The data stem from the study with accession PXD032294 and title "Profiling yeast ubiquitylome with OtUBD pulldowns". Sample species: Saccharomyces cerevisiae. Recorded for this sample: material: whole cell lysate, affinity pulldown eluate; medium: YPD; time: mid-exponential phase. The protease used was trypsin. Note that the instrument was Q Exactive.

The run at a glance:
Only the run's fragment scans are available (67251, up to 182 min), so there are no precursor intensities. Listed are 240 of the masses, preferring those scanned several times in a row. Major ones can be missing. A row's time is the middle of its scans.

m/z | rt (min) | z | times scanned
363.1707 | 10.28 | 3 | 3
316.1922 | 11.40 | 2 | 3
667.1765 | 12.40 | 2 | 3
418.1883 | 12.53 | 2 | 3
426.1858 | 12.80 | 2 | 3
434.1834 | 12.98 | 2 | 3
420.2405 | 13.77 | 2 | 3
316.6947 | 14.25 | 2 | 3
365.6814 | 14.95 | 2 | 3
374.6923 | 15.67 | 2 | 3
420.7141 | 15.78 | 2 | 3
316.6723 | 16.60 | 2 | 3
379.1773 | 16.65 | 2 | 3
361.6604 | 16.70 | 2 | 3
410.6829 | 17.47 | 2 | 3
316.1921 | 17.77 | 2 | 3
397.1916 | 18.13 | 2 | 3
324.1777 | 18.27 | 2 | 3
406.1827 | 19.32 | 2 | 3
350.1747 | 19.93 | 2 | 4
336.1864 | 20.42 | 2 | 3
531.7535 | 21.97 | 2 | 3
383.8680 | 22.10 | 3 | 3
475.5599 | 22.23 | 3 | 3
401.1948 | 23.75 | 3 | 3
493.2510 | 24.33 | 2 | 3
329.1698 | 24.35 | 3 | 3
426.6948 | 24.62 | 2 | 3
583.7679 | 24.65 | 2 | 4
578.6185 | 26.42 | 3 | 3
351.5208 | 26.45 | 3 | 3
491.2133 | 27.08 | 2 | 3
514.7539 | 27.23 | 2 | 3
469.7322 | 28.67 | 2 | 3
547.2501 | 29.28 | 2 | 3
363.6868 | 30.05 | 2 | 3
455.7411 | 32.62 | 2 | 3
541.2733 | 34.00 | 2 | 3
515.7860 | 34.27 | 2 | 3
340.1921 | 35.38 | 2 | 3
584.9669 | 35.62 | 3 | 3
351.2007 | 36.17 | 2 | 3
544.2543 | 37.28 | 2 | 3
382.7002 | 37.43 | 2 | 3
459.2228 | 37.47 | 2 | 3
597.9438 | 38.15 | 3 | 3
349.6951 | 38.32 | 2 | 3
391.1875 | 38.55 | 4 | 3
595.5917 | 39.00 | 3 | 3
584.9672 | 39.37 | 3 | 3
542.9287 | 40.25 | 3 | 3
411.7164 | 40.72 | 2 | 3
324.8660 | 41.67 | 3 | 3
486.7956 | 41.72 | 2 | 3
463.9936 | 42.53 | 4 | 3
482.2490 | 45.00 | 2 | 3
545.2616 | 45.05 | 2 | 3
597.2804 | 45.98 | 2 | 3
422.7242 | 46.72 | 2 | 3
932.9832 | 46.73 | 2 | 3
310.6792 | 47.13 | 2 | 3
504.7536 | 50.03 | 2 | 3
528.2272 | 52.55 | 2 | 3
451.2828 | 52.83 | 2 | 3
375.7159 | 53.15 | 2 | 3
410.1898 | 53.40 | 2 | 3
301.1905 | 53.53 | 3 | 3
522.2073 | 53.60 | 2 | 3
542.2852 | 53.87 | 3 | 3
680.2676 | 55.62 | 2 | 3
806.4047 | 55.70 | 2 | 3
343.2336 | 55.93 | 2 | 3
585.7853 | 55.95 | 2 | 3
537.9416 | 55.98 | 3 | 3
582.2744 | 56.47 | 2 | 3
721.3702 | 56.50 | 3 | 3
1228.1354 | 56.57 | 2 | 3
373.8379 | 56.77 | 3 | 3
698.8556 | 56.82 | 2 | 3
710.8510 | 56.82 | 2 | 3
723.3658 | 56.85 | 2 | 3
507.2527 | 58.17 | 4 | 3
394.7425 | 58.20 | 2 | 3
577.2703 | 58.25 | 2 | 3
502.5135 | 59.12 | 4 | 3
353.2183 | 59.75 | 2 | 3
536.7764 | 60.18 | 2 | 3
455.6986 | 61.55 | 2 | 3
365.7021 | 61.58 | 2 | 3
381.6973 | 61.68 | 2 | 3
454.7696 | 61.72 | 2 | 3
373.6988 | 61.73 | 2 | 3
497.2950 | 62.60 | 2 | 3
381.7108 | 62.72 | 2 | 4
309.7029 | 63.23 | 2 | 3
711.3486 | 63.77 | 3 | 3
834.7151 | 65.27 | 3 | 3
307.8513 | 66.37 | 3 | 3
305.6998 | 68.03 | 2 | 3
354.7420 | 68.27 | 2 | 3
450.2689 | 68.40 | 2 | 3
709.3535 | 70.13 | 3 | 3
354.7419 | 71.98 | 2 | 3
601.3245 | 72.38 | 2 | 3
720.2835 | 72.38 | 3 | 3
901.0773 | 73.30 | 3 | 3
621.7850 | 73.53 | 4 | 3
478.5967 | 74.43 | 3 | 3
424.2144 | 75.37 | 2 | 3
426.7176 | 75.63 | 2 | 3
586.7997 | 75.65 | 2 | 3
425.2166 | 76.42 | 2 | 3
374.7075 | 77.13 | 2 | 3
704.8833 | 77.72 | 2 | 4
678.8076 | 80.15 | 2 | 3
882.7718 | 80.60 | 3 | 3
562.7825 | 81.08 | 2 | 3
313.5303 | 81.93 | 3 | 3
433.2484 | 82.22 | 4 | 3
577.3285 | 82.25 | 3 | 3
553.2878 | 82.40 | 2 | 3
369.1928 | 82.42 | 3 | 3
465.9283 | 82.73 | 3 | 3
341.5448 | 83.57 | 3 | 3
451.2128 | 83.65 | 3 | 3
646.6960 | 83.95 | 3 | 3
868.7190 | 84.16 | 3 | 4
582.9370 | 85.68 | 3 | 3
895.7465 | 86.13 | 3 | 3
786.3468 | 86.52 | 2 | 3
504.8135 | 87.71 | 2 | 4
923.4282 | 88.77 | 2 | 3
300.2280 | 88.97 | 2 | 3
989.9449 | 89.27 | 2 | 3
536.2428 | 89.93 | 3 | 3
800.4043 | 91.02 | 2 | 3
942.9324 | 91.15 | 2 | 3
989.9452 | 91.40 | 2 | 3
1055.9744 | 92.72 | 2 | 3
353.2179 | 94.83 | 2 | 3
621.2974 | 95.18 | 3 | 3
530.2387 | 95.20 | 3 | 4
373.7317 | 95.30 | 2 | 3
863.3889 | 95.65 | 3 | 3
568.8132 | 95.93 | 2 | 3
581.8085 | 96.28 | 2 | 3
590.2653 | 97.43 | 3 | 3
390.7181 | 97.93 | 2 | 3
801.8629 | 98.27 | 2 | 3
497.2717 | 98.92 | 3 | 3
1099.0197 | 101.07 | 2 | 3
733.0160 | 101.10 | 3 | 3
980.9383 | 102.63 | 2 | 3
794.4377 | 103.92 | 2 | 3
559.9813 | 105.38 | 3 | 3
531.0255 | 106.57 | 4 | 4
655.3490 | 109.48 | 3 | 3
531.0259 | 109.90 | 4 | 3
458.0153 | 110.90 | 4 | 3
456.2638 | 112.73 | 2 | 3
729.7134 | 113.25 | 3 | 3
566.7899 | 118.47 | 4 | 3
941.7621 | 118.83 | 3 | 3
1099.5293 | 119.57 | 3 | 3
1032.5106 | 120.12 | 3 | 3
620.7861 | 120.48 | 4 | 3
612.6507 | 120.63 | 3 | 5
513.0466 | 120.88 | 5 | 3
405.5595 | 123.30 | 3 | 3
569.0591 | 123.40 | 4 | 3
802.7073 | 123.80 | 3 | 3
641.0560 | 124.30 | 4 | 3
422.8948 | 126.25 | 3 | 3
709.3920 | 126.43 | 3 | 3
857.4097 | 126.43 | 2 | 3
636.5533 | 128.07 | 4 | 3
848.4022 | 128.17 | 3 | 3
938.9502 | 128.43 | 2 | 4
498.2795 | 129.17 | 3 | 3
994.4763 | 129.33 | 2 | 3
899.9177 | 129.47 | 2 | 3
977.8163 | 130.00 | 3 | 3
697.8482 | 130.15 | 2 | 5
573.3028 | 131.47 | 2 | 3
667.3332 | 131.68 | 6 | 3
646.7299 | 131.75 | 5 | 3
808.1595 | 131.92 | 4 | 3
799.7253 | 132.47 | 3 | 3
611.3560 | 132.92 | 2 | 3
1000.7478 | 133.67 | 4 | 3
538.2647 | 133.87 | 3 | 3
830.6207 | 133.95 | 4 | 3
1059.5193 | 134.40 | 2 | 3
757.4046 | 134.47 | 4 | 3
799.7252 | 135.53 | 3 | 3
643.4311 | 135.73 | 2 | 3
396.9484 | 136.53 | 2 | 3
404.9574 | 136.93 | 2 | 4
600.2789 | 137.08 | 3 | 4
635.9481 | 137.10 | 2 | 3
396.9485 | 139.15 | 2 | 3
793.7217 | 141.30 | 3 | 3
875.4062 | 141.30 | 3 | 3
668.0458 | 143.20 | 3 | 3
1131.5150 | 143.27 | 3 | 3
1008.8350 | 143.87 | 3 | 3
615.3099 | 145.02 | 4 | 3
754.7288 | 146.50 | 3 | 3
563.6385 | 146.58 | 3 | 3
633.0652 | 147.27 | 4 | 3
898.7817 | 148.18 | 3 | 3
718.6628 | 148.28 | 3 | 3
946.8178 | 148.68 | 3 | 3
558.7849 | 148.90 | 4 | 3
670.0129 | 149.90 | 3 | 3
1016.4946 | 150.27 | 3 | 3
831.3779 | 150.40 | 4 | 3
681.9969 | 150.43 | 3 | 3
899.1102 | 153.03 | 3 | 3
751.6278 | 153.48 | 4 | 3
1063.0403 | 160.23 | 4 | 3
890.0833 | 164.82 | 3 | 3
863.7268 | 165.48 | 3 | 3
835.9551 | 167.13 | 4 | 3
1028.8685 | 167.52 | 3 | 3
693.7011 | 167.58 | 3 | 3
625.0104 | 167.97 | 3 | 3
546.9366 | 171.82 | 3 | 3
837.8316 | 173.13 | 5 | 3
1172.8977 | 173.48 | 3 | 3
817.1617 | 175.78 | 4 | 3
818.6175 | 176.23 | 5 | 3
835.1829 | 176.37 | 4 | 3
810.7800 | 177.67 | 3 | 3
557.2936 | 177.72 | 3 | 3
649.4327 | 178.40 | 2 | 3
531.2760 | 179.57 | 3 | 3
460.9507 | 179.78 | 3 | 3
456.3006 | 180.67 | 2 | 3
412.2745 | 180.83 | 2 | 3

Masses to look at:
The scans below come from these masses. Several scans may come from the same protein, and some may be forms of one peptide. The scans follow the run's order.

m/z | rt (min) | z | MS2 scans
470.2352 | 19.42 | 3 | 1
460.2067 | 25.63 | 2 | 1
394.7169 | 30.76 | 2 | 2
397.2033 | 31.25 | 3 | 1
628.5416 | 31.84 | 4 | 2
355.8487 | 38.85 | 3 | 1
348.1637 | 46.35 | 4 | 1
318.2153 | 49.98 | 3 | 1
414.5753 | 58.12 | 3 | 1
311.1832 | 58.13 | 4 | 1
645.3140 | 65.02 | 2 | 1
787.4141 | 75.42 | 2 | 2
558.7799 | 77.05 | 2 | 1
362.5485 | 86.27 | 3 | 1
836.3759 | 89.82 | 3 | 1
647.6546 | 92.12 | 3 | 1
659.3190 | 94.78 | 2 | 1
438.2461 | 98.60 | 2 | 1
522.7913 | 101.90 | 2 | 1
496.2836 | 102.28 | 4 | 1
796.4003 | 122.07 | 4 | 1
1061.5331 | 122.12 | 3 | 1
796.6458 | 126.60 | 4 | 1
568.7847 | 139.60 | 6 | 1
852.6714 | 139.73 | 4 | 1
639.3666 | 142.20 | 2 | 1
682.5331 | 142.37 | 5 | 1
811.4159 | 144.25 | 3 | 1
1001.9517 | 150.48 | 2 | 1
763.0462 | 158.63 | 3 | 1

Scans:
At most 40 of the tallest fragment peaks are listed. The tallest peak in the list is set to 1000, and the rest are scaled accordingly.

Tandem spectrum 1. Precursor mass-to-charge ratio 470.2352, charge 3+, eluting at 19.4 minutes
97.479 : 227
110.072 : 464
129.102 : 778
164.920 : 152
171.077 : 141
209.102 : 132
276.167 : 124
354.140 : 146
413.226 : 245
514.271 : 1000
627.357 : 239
Assigned peaks:
  276.167 y2
  413.226 y3
  514.271 y4
  627.357 y5
  354.140 b3
  209.102 int. HA
  110.072 Imm-H
Leading candidate: TDHANDKITHTR
Probability correct: 90%
Could also be: none
Protein: Transcriptional regulatory protein TOD6 (TOD6, P34219)

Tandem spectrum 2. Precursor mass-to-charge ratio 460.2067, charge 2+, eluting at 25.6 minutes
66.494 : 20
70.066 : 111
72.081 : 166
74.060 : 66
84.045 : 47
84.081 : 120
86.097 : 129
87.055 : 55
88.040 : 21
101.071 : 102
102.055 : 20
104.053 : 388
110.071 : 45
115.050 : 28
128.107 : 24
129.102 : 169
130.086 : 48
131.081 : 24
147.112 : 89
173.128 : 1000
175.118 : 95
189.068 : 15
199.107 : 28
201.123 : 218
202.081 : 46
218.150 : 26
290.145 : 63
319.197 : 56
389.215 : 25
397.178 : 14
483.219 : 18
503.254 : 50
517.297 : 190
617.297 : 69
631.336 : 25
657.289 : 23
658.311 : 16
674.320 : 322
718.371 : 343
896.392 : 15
Assigned peaks:
  175.118 y1
  290.145 y2
  389.215 y3
  503.254 y4
  617.297 y5
  674.320 y6
  115.050 b2
  657.289 y6-NH3
  87.055 a2
  72.081 Imm-V
  88.040 Imm-D
  104.053 Imm-M
Leading candidate: GGMGNNVDR
Probability correct: 99%
Could also be: none
Protein: Metacaspase-1 (MCA1, Q08601)

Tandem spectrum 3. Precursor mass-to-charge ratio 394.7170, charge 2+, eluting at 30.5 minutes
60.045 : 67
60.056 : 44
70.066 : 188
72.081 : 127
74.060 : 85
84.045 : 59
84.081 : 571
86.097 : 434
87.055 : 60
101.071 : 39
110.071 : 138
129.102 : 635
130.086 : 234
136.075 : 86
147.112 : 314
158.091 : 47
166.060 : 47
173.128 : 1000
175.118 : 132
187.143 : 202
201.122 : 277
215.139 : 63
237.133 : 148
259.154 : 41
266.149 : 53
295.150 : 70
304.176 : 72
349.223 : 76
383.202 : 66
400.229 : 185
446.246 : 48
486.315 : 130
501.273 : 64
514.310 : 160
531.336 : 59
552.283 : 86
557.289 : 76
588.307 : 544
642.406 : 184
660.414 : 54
Assigned peaks:
  175.118 y1
  400.229 y3
  501.273 y4
  588.307 y5
  201.122 b2
  158.091 y1-NH3
  383.202 y3-NH3
  60.045 a1
  173.128 a2
  70.066 Imm-P
  74.060 Imm-T
  84.045 Imm-Q-NH3
  86.097 Imm-L/I
  101.071 Imm-Q
Leading candidate: SLSTPQR
Probability correct: 95%
Could also be: none
Protein: Arrestin-related trafficking adapter 3 (ALY2, P47029)

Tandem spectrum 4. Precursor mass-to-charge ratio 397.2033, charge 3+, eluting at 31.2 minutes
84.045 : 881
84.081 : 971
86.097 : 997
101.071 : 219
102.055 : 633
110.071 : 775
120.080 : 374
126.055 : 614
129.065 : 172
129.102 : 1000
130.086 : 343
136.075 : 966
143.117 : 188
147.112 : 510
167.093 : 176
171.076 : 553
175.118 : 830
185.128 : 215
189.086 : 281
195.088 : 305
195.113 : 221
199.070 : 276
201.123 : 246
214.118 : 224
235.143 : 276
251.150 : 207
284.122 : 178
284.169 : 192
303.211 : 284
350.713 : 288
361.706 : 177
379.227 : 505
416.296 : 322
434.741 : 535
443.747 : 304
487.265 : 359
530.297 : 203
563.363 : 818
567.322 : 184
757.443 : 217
Assigned peaks:
  175.118 y1
  303.211 y2
  416.296 y3
  563.363 y4
  350.713 y5²⁺
  757.443 y6
  379.227 y6²⁺
  443.747 y7²⁺
  487.265 y8²⁺
  434.741 y7-H2O²⁺
  199.070 b2-H2O
  102.055 a1
  189.086 a2
  167.093 int. GH-CO
  195.088 int. GH
  84.045 Imm-E-H2O
  84.081 Imm-K-NH3
  86.097 Imm-L/I
  110.071 Imm-H
  120.080 Imm-F
Leading candidate: ESSEGHFIKR
Probability correct: 99%
Could also be: none
Protein: Tyrosine-protein phosphatase YVH1 (YVH1, Q02256)

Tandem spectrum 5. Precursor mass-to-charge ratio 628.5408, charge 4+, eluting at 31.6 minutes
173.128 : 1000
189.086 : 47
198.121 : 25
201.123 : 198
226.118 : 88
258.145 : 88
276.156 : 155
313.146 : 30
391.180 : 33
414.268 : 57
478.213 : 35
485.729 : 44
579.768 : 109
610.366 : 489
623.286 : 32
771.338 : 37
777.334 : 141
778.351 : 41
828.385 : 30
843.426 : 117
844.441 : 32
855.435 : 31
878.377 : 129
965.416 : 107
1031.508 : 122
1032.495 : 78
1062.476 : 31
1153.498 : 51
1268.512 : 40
Assigned peaks:
  276.156 y2
  391.180 y3
  478.213 y4
  777.334 y7
  878.377 y8
  965.416 y9
  1153.498 y11
  1268.512 y12
  201.123 b2
  258.145 y2-H2O
  173.128 a2
  189.086 int. ST
  226.118 int. PQ
Leading candidate: SLSTPQREESKDSTSTGNQSN(deam)EK
Probability correct: 90%
Could also be: none
Protein: Arrestin-related trafficking adapter 3 (ALY2, P47029)

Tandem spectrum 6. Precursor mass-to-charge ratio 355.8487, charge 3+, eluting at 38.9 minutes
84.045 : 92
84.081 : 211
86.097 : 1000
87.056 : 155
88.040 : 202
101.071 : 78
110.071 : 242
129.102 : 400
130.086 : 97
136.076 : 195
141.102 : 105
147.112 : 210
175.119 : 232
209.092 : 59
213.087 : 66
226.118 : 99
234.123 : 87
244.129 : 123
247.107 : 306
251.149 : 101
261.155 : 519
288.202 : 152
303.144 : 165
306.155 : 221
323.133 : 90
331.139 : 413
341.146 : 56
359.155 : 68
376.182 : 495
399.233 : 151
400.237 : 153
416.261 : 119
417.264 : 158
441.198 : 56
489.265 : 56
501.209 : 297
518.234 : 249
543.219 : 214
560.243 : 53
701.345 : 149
Assigned peaks:
  147.112 y1
  261.155 y2
  376.182 y3
  489.265 y4
  701.345 y6
  129.102 y1-H2O
  130.086 y1-NH3
  244.129 y2-NH3
  359.155 y3-NH3
  560.243 b5-NH3
  87.056 a1
  213.087 int. PD
  251.149 int. LH
  441.198 int. PDID
  84.081 Imm-K-NH3
  86.097 Imm-L/I
  88.040 Imm-D
  110.071 Imm-H
Leading candidate: NLHPDIDNK
Probability correct: 99%
Could also be: none
Protein: Polyadenylate-binding protein, cytoplasmic and nuclear (PAB1, P04147)

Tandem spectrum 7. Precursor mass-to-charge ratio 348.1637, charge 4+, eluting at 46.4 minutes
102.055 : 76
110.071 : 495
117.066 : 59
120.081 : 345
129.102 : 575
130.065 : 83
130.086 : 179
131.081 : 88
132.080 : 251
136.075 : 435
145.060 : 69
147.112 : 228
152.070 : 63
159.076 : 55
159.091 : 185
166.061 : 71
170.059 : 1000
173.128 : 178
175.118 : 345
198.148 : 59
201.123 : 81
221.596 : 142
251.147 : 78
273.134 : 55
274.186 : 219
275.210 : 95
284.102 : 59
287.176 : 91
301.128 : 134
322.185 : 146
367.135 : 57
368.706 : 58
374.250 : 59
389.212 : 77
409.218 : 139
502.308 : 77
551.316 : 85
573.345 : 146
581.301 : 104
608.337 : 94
Assigned peaks:
  147.112 y1
  275.210 y2
  129.102 y1-H2O
  130.086 y1-NH3
  367.135 int. DHN
  110.071 Imm-H
  120.081 Imm-F
  136.075 Imm-Y
  159.091 Imm-W
Leading candidate: WYHFDHNDKK
Probability correct: 60%
Could also be: none
Protein: Proteasome subunit beta type-6 (PRE7, P23724), if the peptide is right

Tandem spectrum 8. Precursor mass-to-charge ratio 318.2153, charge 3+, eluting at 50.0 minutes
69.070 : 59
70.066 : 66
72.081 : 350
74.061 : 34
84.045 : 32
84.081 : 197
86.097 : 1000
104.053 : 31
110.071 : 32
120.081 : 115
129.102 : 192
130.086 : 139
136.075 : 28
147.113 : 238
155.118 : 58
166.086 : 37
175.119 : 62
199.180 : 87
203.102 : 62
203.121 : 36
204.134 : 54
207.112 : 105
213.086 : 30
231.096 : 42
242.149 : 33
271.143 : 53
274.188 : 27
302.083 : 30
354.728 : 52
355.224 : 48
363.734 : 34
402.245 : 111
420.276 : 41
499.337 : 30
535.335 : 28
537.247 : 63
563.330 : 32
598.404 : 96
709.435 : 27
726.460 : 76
Assigned peaks:
  147.113 y1
  74.061 y1²⁺
  499.337 y4
  598.404 y5
  726.460 y6
  363.734 y6²⁺
  420.276 y7²⁺
  129.102 y1-H2O
  130.086 y1-NH3
  709.435 y6-NH3
  355.224 y6-NH3²⁺
  199.180 a2
  242.149 int. IQ
  70.066 Imm-P
  72.081 Imm-V
  84.045 Imm-Q-NH3
  84.081 Imm-K-NH3
  86.097 Imm-L/I
Leading candidate: IIQVRPVK
Probability correct: 99%
Could also be: none
Protein: A-factor-processing enzyme (STE23, Q06010)

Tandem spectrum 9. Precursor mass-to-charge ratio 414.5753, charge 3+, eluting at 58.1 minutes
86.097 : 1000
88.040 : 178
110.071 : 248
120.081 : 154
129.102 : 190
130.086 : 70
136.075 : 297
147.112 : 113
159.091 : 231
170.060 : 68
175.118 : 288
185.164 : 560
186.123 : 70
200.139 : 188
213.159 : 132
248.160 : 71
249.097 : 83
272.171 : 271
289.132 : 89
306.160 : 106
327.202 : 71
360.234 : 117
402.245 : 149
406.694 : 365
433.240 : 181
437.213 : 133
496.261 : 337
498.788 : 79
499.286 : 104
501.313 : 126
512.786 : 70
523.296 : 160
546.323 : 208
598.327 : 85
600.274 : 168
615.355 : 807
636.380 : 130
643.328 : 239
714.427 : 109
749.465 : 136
Assigned peaks:
  175.118 y1
  360.234 y3
  523.296 y4
  636.380 y5
  749.465 y6
  499.286 y8-NH3²⁺
  200.139 a2
  86.097 Imm-L/I
  110.071 Imm-H
  136.075 Imm-Y
Leading candidate: NIQHLLYGKR
Probability correct: 99%
Could also be: none
Protein: Proteasome subunit beta type-6 (PRE7, P23724)
Likely co-fragmented peptide: LVNVINR/2 at m/z 414.26, with b2 213.159, b3 327.202, y3 402.245, y4 501.313, y5 615.355, y6 714.427

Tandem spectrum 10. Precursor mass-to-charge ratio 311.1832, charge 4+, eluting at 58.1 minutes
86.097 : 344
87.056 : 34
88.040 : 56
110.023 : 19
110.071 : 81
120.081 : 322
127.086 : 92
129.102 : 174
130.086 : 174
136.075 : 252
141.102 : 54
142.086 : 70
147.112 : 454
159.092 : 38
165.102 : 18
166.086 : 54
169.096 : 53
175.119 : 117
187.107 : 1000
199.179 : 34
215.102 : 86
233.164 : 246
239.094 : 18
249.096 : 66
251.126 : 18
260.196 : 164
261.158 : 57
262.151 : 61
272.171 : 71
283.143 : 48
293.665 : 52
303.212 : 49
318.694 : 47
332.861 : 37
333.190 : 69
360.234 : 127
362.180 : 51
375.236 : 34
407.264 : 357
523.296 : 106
The same neutral mass as scan 9, in a different charge state and at about the same time. Recurring here: scan 9's y1, y3 and y4.
Assigned peaks:
  175.119 y1
  303.212 y2
  360.234 y3
  523.296 y4
  262.151 y4²⁺
  318.694 y5²⁺
  375.236 y6²⁺
  87.056 a1
  86.097 Imm-L/I
  110.071 Imm-H
  136.075 Imm-Y
Leading candidate: NIQHLLYGKR
Probability correct: 99%
Could also be: none
Protein: Proteasome subunit beta type-6 (PRE7, P23724)

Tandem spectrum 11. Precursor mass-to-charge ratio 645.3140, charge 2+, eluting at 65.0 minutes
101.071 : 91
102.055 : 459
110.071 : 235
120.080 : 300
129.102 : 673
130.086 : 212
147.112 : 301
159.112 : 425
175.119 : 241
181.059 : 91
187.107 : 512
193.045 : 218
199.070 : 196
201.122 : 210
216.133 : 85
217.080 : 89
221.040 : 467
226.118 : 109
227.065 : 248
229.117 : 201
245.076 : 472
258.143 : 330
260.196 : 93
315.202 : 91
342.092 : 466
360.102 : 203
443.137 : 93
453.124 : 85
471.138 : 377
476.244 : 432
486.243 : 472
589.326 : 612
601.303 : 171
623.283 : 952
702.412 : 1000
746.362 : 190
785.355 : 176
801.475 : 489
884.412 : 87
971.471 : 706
Assigned peaks:
  147.112 y1
  476.244 y4
  589.326 y5
  702.412 y6
  801.475 y7
  245.076 b2
  360.102 b3
  129.102 y1-H2O
  130.086 y1-NH3
  227.065 b2-H2O
  342.092 b3-H2O
  471.138 b4-H2O
  102.055 a1
  217.080 a2
  201.122 int. EV-CO
  229.117 int. EV
Leading candidate: EDDEVLLNNTK
Probability correct: 99%
Could also be: none
Protein: Transcriptional regulatory protein TOD6 (TOD6, P34219)

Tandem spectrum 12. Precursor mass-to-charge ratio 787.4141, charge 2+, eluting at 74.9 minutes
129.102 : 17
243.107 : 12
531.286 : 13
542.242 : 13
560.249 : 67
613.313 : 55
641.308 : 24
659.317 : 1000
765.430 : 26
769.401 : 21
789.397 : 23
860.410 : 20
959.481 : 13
Assigned peaks: no assignments
Leading candidate: unknown

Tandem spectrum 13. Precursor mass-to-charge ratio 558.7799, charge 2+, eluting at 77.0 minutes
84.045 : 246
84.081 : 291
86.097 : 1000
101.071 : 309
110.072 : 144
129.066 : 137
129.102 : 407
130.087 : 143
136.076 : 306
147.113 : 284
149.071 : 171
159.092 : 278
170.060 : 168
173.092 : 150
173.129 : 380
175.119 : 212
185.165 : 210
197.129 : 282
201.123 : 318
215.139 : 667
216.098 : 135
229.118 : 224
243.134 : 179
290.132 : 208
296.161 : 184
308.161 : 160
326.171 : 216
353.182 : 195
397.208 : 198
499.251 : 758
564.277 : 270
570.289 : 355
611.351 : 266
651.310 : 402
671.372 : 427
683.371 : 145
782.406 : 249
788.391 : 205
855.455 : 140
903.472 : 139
Assigned peaks:
  147.113 y1
  671.372 y6
  129.102 y1-H2O
  130.087 y1-NH3
  782.406 y7-NH3
  290.132 a2
  84.045 Imm-E-H2O
  84.081 Imm-K-NH3
  86.097 Imm-L/I
  101.071 Imm-Q
  159.092 Imm-W
Leading candidate: WMQPELQGK
Probability correct: 90%
Could also be: none
Protein: Tyrosine-protein phosphatase YVH1 (YVH1, Q02256)

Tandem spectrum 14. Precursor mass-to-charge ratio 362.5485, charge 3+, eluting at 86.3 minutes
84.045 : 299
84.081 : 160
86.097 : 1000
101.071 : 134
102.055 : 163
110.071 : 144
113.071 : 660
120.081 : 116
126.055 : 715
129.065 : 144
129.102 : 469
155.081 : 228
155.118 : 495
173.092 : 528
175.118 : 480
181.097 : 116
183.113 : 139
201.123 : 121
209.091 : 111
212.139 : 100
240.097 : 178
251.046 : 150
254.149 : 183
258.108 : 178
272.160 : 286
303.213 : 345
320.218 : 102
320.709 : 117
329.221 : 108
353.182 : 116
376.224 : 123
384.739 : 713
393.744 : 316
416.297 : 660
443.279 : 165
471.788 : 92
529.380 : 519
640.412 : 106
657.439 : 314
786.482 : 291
Assigned peaks: no assignments
Leading candidate: not identified

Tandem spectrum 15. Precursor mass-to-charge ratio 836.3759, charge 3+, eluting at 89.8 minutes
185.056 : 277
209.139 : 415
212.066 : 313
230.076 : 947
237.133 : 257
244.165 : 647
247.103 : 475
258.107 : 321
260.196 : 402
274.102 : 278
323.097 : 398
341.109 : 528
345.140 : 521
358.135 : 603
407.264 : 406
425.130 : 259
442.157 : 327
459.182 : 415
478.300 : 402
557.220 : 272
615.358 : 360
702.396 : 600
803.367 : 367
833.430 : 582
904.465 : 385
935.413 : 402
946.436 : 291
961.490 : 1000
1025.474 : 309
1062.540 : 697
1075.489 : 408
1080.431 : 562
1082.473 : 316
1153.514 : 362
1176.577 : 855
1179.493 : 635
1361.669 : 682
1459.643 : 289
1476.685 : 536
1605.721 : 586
Assigned peaks:
  260.196 y2
  407.264 y3
  478.300 y4
  615.358 y5
  702.396 y6
  833.430 y7
  904.465 y8
  961.490 y9
  1062.540 y10
  1176.577 y11
  1361.669 y13
  1476.685 y14
  1605.721 y15
  803.367 y15²⁺
  1075.489 y21²⁺
  230.076 b2
  358.135 b3
  459.182 b4
  1459.643 y14-NH3
  212.066 b2-H2O
  341.109 b3-NH3
  442.157 b4-NH3
  258.107 int. ADA
  274.102 int. SAD
  345.140 int. SADA
Leading candidate: DNQTSADAVEDGQNTGAMSHAFIK
Probability correct: 99%
Could also be: none
Protein: Metacaspase-1 (MCA1, Q08601)

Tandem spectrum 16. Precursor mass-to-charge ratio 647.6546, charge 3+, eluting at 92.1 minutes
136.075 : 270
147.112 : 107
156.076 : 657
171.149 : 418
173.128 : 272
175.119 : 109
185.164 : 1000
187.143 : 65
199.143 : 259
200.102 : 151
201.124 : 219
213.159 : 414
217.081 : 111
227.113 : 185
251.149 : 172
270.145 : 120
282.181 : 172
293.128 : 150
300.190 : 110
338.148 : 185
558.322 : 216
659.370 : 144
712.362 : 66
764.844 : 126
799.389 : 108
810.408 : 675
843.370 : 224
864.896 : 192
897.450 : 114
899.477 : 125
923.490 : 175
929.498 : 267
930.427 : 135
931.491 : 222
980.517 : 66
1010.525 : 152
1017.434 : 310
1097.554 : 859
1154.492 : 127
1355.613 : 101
Assigned peaks:
  156.076 y1
  227.113 y2
  843.370 y8
  1017.434 y10
  1154.492 y11
  764.844 y15²⁺
  864.896 y17²⁺
  213.159 b2
  300.190 b3
  712.362 b14²⁺
  282.181 b3-H2O
  185.164 a2
Leading candidate: VLSLSSSLHSSPNNSGFAH
Probability correct: 99%
Could also be: none
Protein: Arrestin-related trafficking adapter 3 (ALY2, P47029)

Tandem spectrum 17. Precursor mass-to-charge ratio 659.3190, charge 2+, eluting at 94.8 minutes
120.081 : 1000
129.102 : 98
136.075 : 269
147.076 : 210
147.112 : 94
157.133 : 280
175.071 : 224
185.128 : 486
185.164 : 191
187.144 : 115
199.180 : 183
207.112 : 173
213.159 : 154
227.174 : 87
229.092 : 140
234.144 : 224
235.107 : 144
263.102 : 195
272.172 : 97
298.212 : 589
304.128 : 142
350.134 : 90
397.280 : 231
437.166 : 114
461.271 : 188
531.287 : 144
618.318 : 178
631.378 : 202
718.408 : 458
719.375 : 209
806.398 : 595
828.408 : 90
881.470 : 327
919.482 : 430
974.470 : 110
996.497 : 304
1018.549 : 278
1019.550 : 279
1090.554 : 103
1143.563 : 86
Assigned peaks:
  147.112 y1
  234.144 y2
  461.271 y4
  631.378 y6
  718.408 y7
  881.470 y8
  996.497 y9
  1143.563 y10
  175.071 b2
  437.166 b4
  129.102 y1-H2O
  304.128 b3-H2O
  147.076 a2
  207.112 int. SF-CO
  235.107 int. SF
  263.102 int. FD
  350.134 int. SFD
  120.081 Imm-F
  136.075 Imm-Y
Leading candidate: SSFDYSGINISK
Probability correct: 99%
Could also be: none
Protein: Arrestin-related trafficking adapter 3 (ALY2, P47029)

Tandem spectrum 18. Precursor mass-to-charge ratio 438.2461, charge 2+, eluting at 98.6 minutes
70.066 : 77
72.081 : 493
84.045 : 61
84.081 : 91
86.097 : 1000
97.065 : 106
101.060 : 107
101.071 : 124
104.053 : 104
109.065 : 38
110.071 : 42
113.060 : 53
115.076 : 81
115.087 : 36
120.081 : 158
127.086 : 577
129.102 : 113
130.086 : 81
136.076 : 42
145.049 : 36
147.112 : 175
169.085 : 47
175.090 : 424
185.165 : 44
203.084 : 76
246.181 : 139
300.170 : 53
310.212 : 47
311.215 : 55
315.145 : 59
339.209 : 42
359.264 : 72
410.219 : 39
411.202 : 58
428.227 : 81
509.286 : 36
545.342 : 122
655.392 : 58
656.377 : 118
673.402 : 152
Assigned peaks:
  147.112 y1
  246.181 y2
  359.264 y3
  545.342 y4
  673.402 y5
  203.084 b2
  129.102 y1-H2O
  130.086 y1-NH3
  656.377 y5-NH3
  175.090 a2
  300.170 int. WL
  315.145 int. QW
  428.227 int. QWL
  72.081 Imm-V
  84.045 Imm-Q-NH3
  84.081 Imm-K-NH3
  86.097 Imm-L/I
  101.071 Imm-Q
  104.053 Imm-M
Leading candidate: AMQWLVK
Probability correct: 99%
Could also be: none
Protein: Metacaspase-1 (MCA1, Q08601)

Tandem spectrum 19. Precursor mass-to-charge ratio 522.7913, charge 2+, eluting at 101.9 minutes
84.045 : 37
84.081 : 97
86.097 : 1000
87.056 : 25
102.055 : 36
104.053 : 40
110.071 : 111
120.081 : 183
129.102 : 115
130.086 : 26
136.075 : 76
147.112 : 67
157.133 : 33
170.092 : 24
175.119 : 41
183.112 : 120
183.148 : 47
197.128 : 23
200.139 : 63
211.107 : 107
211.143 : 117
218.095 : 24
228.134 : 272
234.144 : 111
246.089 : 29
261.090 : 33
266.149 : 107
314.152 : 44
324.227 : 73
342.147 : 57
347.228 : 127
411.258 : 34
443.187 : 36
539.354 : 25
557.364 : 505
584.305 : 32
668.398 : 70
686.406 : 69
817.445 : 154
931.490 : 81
Assigned peaks:
  147.112 y1
  234.144 y2
  347.228 y3
  557.364 y5
  686.406 y6
  817.445 y7
  931.490 y8
  228.134 b2
  129.102 y1-H2O
  130.086 y1-NH3
  539.354 y5-H2O
  668.398 y6-H2O
  211.107 b2-NH3
  342.147 b3-NH3
  200.139 a2
  183.148 int. PL-CO
  211.143 int. PL
  218.095 int. NM-CO
  246.089 int. NM
  261.090 int. ME
  324.227 int. PLL
  411.258 int. PLLS
  84.045 Imm-E-H2O
  84.081 Imm-K-NH3
  86.097 Imm-L/I
  87.056 Imm-N
  102.055 Imm-E
  104.053 Imm-M
Leading candidate: LNMEPLLSK
Probability correct: 99%
Could also be: none
Protein: Arrestin-related trafficking adapter 3 (ALY2, P47029)

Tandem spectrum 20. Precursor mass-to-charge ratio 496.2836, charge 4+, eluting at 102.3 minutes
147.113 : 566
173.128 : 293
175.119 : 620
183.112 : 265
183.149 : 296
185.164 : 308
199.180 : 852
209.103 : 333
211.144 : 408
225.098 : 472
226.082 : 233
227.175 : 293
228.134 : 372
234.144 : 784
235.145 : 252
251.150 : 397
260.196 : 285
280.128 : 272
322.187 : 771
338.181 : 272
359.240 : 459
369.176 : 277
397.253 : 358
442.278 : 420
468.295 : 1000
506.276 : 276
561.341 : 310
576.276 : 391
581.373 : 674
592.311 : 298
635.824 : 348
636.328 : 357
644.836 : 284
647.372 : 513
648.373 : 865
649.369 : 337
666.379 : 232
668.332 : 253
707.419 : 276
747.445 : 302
Assigned peaks:
  147.113 y1
  260.196 y2
  397.253 y3
  468.295 y4
  581.373 y5
  227.175 b2
  644.836 b13²⁺
  592.311 b12-H2O²⁺
  635.824 b13-H2O²⁺
  199.180 a2
  322.187 int. LAH
  338.181 int. LSH
  636.328 b13-H2O²⁺ iso1
Leading candidate: ILSHLIGHEGSGSLLAHLK
Probability correct: 90%
Could also be: none
Protein: A-factor-processing enzyme (STE23, Q06010)

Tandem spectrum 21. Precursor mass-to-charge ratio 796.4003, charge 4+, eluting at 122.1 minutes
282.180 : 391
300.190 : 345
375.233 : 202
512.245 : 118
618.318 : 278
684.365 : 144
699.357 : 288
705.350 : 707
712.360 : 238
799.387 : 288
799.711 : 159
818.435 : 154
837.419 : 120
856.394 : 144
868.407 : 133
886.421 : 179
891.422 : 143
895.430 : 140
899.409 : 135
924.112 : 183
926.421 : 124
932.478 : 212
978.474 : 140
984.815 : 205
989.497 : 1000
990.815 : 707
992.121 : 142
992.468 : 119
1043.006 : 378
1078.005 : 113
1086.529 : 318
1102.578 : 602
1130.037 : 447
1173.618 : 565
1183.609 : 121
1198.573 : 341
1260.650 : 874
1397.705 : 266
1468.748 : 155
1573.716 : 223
Against scan 16, this peptide measures about 1241.63 Da heavier. Shared peaks include that scan's b3 and b14²⁺. Shifted by that mass: that scan's y1 to 1397.705 (y13 here), y2 to 1468.748 (y14 here).
Assigned peaks:
  375.233 y3
  618.318 y5
  705.350 y6
  818.435 y7
  932.478 y8
  989.497 y9
  1102.578 y10
  1173.618 y11
  1260.650 y12
  1397.705 y13
  699.357 y13²⁺
  1468.748 y14
  1043.006 y20²⁺
  1086.529 y21²⁺
  1130.037 y22²⁺
  1198.573 y23²⁺
  799.387 y23³⁺
  924.112 y27³⁺
  990.815 y29³⁺
  300.190 b3
  712.360 b14²⁺
  1078.005 y21-NH3²⁺
  282.180 b3-H2O
Leading candidate: VLSLSSSLHSSPNNSGFAHSALGNLSNESLR
Probability correct: 99%
Could also be: none
Protein: Arrestin-related trafficking adapter 3 (ALY2, P47029)

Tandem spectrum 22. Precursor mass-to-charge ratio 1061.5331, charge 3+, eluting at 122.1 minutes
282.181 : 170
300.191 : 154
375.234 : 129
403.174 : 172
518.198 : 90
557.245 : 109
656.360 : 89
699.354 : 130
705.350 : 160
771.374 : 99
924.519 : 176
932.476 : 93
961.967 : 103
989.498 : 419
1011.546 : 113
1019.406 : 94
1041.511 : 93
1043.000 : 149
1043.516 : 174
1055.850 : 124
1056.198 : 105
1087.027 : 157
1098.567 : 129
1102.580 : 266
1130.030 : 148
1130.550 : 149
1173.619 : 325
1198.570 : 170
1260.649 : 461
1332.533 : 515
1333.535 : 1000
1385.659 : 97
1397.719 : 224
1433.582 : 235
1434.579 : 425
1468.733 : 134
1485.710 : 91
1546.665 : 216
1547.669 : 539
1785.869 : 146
Same neutral mass as scan 21, in a different charge state and at about the same time. Recurring here: scan 21's y11, y12, y13, y13²⁺, y14, y20²⁺, y22²⁺ and y23²⁺.
Assigned peaks:
  375.234 y3
  705.350 y6
  932.476 y8
  989.498 y9
  1102.580 y10
  1173.619 y11
  1260.649 y12
  1397.719 y13
  699.354 y13²⁺
  1468.733 y14
  1043.000 y20²⁺
  1130.030 y22²⁺
  1198.570 y23²⁺
  1385.659 y27²⁺
  1485.710 y29²⁺
  300.191 b3
  924.519 b9
  1011.546 b10
  1098.567 b11
  1785.869 b18
  961.967 b19²⁺
  282.181 b3-H2O
  656.360 b7-H2O
  1055.850 prec-NH3³⁺
Leading candidate: VLSLSSSLHSSPNNSGFAHSALGNLSNESLR
Probability correct: 99%
Could also be: none
Protein: Arrestin-related trafficking adapter 3 (ALY2, P47029)

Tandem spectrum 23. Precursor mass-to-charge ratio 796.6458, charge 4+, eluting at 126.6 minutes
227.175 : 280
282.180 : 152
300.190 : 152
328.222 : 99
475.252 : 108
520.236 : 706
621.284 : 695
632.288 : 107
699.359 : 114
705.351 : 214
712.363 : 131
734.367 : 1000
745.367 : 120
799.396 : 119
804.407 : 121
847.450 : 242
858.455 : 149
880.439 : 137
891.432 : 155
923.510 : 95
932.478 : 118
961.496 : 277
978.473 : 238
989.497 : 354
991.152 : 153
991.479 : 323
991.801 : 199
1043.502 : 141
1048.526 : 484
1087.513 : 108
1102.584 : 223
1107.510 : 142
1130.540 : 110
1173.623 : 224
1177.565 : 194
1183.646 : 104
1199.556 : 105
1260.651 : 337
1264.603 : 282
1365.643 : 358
Assigned peaks:
  705.351 y6
  932.478 y8
  989.497 y9
  1102.584 y10
  1173.623 y11
  1260.651 y12
  699.359 y13²⁺
  880.439 y17²⁺
  1043.502 y20²⁺
  1130.540 y22²⁺
  300.190 b3
  282.180 b3-H2O
Leading candidate: VLSLSSSLHSSPNN(deam)SGFAHSALGNLSNESLR
Probability correct: 50%
Could also be: VLSLSSSLHSSPN(deam)NSGFAHSALGNLSNESLR (prob. 35%)
The site of the modification is ambiguous.
Protein: Arrestin-related trafficking adapter 3 (ALY2, P47029)

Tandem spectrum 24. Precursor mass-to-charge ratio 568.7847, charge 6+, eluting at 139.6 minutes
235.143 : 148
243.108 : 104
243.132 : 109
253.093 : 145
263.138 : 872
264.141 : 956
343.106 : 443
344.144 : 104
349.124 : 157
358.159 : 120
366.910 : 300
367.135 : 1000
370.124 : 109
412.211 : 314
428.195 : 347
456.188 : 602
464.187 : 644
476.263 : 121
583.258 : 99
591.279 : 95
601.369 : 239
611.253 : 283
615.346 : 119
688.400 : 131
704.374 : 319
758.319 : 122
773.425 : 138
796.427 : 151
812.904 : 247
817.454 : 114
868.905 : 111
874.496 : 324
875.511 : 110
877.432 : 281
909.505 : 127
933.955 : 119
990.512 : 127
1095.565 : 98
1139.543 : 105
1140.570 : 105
Assigned peaks:
  773.425 y6
  1139.543 y9
  812.904 y13²⁺
  877.432 y14²⁺
  933.955 y15²⁺
  990.512 y16²⁺
  253.093 b2
  367.135 b3
  464.187 b4
  611.253 b5
  758.319 b6
  868.905 y14-NH3²⁺
  1095.565 y18-NH3²⁺
  349.124 b3-H2O
  583.258 a5
  358.159 int. IED
Leading candidate: HDNPFFTDLNQVLIEDELKNHDKNELNR
Probability correct: 90%
Could also be: none
Protein: Arrestin-related trafficking adapter 3 (ALY2, P47029)

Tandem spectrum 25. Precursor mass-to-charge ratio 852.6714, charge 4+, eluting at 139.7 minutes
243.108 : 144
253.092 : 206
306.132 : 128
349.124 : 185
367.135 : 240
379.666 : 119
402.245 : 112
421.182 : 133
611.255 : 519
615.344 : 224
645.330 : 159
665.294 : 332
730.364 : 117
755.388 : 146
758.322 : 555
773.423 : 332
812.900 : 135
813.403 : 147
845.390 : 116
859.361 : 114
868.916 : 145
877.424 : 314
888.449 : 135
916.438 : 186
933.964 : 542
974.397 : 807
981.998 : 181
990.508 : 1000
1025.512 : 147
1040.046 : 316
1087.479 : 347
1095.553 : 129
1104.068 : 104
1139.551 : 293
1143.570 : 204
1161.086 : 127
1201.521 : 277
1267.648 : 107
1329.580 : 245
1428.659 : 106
Same neutral mass as scan 24, at another charge and at about the same time. Recurring here: that scan's b5, b6, y6, y9, y13²⁺, y14²⁺, y15²⁺ and y16²⁺.
Assigned peaks:
  402.245 y3
  645.330 y5
  773.423 y6
  888.449 y7
  1025.512 y8
  1139.551 y9
  1267.648 y10
  755.388 y12²⁺
  812.900 y13²⁺
  877.424 y14²⁺
  933.964 y15²⁺
  990.508 y16²⁺
  1040.046 y17²⁺
  1104.068 y18²⁺
  1161.086 y19²⁺
  253.092 b2
  367.135 b3
  611.255 b5
  306.132 b5²⁺
  758.322 b6
  379.666 b6²⁺
  974.397 b8
  1087.479 b9
  1201.521 b10
  1329.580 b11
  665.294 b11²⁺
  1428.659 b12
  868.916 y14-NH3²⁺
  981.998 y16-NH3²⁺
  1095.553 y18-NH3²⁺
  349.124 b3-H2O
  421.182 b7-H2O²⁺
  243.108 int. NQ
  813.403 y13²⁺ iso1
Leading candidate: HDNPFFTDLNQVLIEDELKNHDKNELNR
Probability correct: 99%
Could also be: none
Protein: Arrestin-related trafficking adapter 3 (ALY2, P47029)

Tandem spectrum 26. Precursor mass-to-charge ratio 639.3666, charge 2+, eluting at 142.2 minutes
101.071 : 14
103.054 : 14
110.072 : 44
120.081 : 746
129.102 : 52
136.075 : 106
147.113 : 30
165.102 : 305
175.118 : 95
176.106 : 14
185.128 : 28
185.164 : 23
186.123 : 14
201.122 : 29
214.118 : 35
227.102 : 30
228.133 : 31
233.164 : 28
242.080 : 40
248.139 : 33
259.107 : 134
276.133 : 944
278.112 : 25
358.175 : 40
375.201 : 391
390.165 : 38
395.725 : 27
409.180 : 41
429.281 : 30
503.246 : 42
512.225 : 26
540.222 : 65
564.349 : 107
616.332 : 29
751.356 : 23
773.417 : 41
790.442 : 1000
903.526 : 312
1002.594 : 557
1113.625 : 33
Assigned peaks:
  175.118 y1
  564.349 y4
  790.442 y6
  395.725 y6²⁺
  903.526 y7
  1002.594 y8
  276.133 b2
  375.201 b3
  773.417 y6-NH3
  1113.625 y9-NH3
  259.107 b2-NH3
  358.175 b3-NH3
  248.139 a2
  227.102 int. PE
  228.133 int. QV
  390.165 int. PEY
  503.246 int. IPEY
  616.332 int. PEYLI
  101.071 Imm-Q
  120.081 Imm-F
  136.075 Imm-Y
Leading candidate: FQVIPEYLIR
Probability correct: 99%
Could also be: none
Protein: Tyrosine-protein phosphatase YVH1 (YVH1, Q02256)

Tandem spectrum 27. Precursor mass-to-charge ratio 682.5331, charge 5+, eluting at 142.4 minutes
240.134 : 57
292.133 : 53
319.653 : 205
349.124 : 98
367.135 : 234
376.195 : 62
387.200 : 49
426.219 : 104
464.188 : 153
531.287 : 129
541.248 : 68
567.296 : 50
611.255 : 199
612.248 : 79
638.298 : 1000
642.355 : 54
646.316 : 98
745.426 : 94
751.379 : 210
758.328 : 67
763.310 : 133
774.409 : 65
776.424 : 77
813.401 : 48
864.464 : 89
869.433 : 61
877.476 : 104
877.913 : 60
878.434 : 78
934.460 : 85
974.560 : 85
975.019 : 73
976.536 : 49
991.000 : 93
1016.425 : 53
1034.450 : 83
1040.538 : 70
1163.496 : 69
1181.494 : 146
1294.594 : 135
Compared with scan 24, the neutral mass is about 0.96 Da heavier. Recurring here: scan 24's b3, b4, b5 and b6. Moved by the same mass, divided by the ion's charge: scan 24's y13²⁺ to 813.401, y14²⁺ to 877.913, y16²⁺ to 991.000.
Assigned peaks:
  531.287 y4
  646.316 y5
  774.409 y6
  813.401 y13²⁺
  877.913 y14²⁺
  934.460 y15²⁺
  991.000 y16²⁺
  1040.538 y17²⁺
  367.135 b3
  464.188 b4
  611.255 b5
  758.328 b6
  349.124 b3-H2O
Leading candidate: HDNPFFTDLNQVLIEDELKNHDKN(deam)ELNR
Probability correct: 85%
Could also be: none
Protein: Arrestin-related trafficking adapter 3 (ALY2, P47029)

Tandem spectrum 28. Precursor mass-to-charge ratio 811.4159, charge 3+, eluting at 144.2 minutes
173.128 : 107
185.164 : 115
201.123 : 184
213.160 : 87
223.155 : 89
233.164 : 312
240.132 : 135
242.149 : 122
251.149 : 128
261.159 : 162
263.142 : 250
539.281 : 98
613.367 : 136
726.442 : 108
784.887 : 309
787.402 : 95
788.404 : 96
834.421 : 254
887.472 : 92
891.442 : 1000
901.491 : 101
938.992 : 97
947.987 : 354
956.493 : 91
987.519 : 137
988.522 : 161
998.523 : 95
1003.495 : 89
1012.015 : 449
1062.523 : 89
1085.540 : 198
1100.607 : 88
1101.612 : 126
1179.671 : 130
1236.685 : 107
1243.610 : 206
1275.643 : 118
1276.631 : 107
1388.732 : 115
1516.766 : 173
Assigned peaks:
  263.142 y2
  1243.610 b11
  784.887 b14²⁺
  834.421 b15²⁺
  891.442 b16²⁺
  947.987 b17²⁺
  1012.015 b18²⁺
  1085.540 b19²⁺
  1003.495 b18-NH3²⁺
  173.128 int. LS-CO
  201.123 int. LS
  233.164 int. FI-CO
  242.149 int. QL
  261.159 int. FI
  539.281 int. PIDVN
Leading candidate: YSQKPQLSSSHPIDVNLQFIM
Probability correct: 90%
Could also be: none
Protein: Metacaspase-1 (MCA1, Q08601)

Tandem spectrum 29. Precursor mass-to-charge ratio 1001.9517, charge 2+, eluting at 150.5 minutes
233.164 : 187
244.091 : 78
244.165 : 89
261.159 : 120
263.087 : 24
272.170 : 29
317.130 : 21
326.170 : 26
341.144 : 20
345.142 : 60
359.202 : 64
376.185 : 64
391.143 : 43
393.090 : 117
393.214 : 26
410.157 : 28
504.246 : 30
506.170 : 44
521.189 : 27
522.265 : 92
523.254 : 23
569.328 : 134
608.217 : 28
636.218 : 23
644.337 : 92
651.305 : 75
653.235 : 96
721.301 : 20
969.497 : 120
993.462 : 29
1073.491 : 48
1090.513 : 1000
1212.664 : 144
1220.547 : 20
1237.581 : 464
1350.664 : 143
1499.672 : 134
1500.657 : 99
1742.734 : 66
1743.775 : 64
Assigned peaks:
  272.170 y2
  359.202 y3
  522.265 y4
  651.305 y5
  993.462 y8
  1090.513 y9
  1237.581 y10
  1350.664 y11
  1499.672 y12
  1742.734 y14
  261.159 b2
  376.185 b3
  504.246 b4
  653.235 b5
  1073.491 y9-NH3
  1220.547 y10-NH3
  636.218 b5-NH3
  233.164 a2
  244.091 int. DQ
  263.087 int. C(mmts)L
  341.144 int. PNE
  391.143 int. QC(mmts)L
  393.090 int. DQC(mmts)
  410.157 int. C(mmts)LF
  506.170 int. IDQC(mmts)
Leading candidate: FIDQC(mmts)LFPNEVEYSPR
Probability correct: 99%
Could also be: none
Protein: Tyrosine-protein phosphatase YVH1 (YVH1, Q02256)

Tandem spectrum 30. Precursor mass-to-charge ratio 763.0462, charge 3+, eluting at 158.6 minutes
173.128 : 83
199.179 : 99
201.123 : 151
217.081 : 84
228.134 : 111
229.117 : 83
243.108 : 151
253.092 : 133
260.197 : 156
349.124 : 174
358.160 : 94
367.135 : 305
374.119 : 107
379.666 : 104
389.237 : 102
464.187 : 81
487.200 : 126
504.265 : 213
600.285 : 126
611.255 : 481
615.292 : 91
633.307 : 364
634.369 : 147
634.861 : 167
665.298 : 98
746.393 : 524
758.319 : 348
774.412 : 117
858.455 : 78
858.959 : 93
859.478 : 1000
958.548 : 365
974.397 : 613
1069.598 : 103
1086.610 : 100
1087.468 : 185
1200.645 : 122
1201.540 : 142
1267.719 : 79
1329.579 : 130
Against scan 25, this peptide measures about 1120.54 Da lighter. The peaks in common include that scan's b5, b6, b6²⁺, b8, b9, b10, b11 and b11²⁺.
Assigned peaks:
  260.197 y2
  389.237 y3
  504.265 y4
  633.307 y5
  746.393 y6
  859.478 y7
  958.548 y8
  1086.610 y9
  1200.645 y10
  253.092 b2
  367.135 b3
  464.187 b4
  611.255 b5
  758.319 b6
  379.666 b6²⁺
  974.397 b8
  1087.468 b9
  1201.540 b10
  1329.579 b11
  665.298 b11²⁺
  615.292 y5-H2O
  349.124 b3-H2O
  201.123 int. DL-CO
  217.081 int. TD
  228.134 int. LN
  229.117 int. DL
  243.108 int. NQ
  358.160 int. IED
  374.119 int. EDE
  487.200 int. IEDE
Leading candidate: HDNPFFTDLNQVLIEDELK
Probability correct: 99%
Could also be: none
Protein: Arrestin-related trafficking adapter 3 (ALY2, P47029)

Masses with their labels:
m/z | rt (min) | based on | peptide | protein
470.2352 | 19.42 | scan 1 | TDHANDKITHTR | TOD6
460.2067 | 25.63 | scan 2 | GGMGNNVDR | MCA1
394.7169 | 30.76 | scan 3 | SLSTPQR | ALY2
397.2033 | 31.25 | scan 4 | ESSEGHFIKR | YVH1
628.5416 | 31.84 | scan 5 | SLSTPQREESKDSTSTGNQSN(deam)EK | ALY2
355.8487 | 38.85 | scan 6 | NLHPDIDNK | PAB1
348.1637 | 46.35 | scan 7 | WYHFDHNDKK (uncertain) | PRE7, if the peptide is right
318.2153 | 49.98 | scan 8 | IIQVRPVK | STE23
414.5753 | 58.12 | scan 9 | NIQHLLYGKR | PRE7
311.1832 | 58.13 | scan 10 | NIQHLLYGKR | PRE7
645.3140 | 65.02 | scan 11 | EDDEVLLNNTK | TOD6
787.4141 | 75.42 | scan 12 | unknown | -
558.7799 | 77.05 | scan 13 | WMQPELQGK | YVH1
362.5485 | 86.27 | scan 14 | unknown | -
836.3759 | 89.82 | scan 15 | DNQTSADAVEDGQNTGAMSHAFIK | MCA1
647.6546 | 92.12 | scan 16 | VLSLSSSLHSSPNNSGFAH | ALY2
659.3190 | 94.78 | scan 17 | SSFDYSGINISK | ALY2
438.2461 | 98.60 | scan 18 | AMQWLVK | MCA1
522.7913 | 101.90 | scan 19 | LNMEPLLSK | ALY2
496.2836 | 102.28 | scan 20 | ILSHLIGHEGSGSLLAHLK | STE23
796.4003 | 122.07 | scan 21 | VLSLSSSLHSSPNNSGFAHSALGNLSNESLR | ALY2
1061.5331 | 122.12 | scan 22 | VLSLSSSLHSSPNNSGFAHSALGNLSNESLR | ALY2
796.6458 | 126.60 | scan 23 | VLSLSSSLHSSPNN(deam)SGFAHSALGNLSNESLR (site uncertain) | ALY2
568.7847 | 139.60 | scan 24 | HDNPFFTDLNQVLIEDELKNHDKNELNR | ALY2
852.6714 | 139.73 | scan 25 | HDNPFFTDLNQVLIEDELKNHDKNELNR | ALY2
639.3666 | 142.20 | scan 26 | FQVIPEYLIR | YVH1
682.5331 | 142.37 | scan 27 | HDNPFFTDLNQVLIEDELKNHDKN(deam)ELNR | ALY2
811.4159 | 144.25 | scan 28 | YSQKPQLSSSHPIDVNLQFIM | MCA1
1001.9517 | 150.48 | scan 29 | FIDQC(mmts)LFPNEVEYSPR | YVH1
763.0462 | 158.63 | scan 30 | HDNPFFTDLNQVLIEDELK | ALY2

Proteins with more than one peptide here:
- Scans 1 and 11: 2 peptides of Transcriptional regulatory protein TOD6 (TOD6, P34219). These scans cover residues 371-382 and 399-409 of its 525 residues.
- Scans 2, 15, 18 and 28: 4 peptides of Metacaspase-1 (MCA1, Q08601). These scans cover residues 199-205, 335-343, 364-387 and 412-432 of its 432 residues.
- Scans 3, 5, 16, 17, 19, 21, 22, 23, 24, 25, 27 and 30: 8 peptides of Arrestin-related trafficking adapter 3 (ALY2, P47029). These scans cover residues 774-796, 801-831, 849-876, 890-901 and 904-912 of its 1046 residues.
- Scans 4, 13, 26 and 29: 4 peptides of Tyrosine-protein phosphatase YVH1 (YVH1, Q02256). These scans cover residues 48-57, 85-100, 254-263 and 290-298 of its 364 residues.
- Scans 8 and 20: 2 peptides of A-factor-processing enzyme (STE23, Q06010). These scans cover residues 311-318 and 343-361 of its 1027 residues.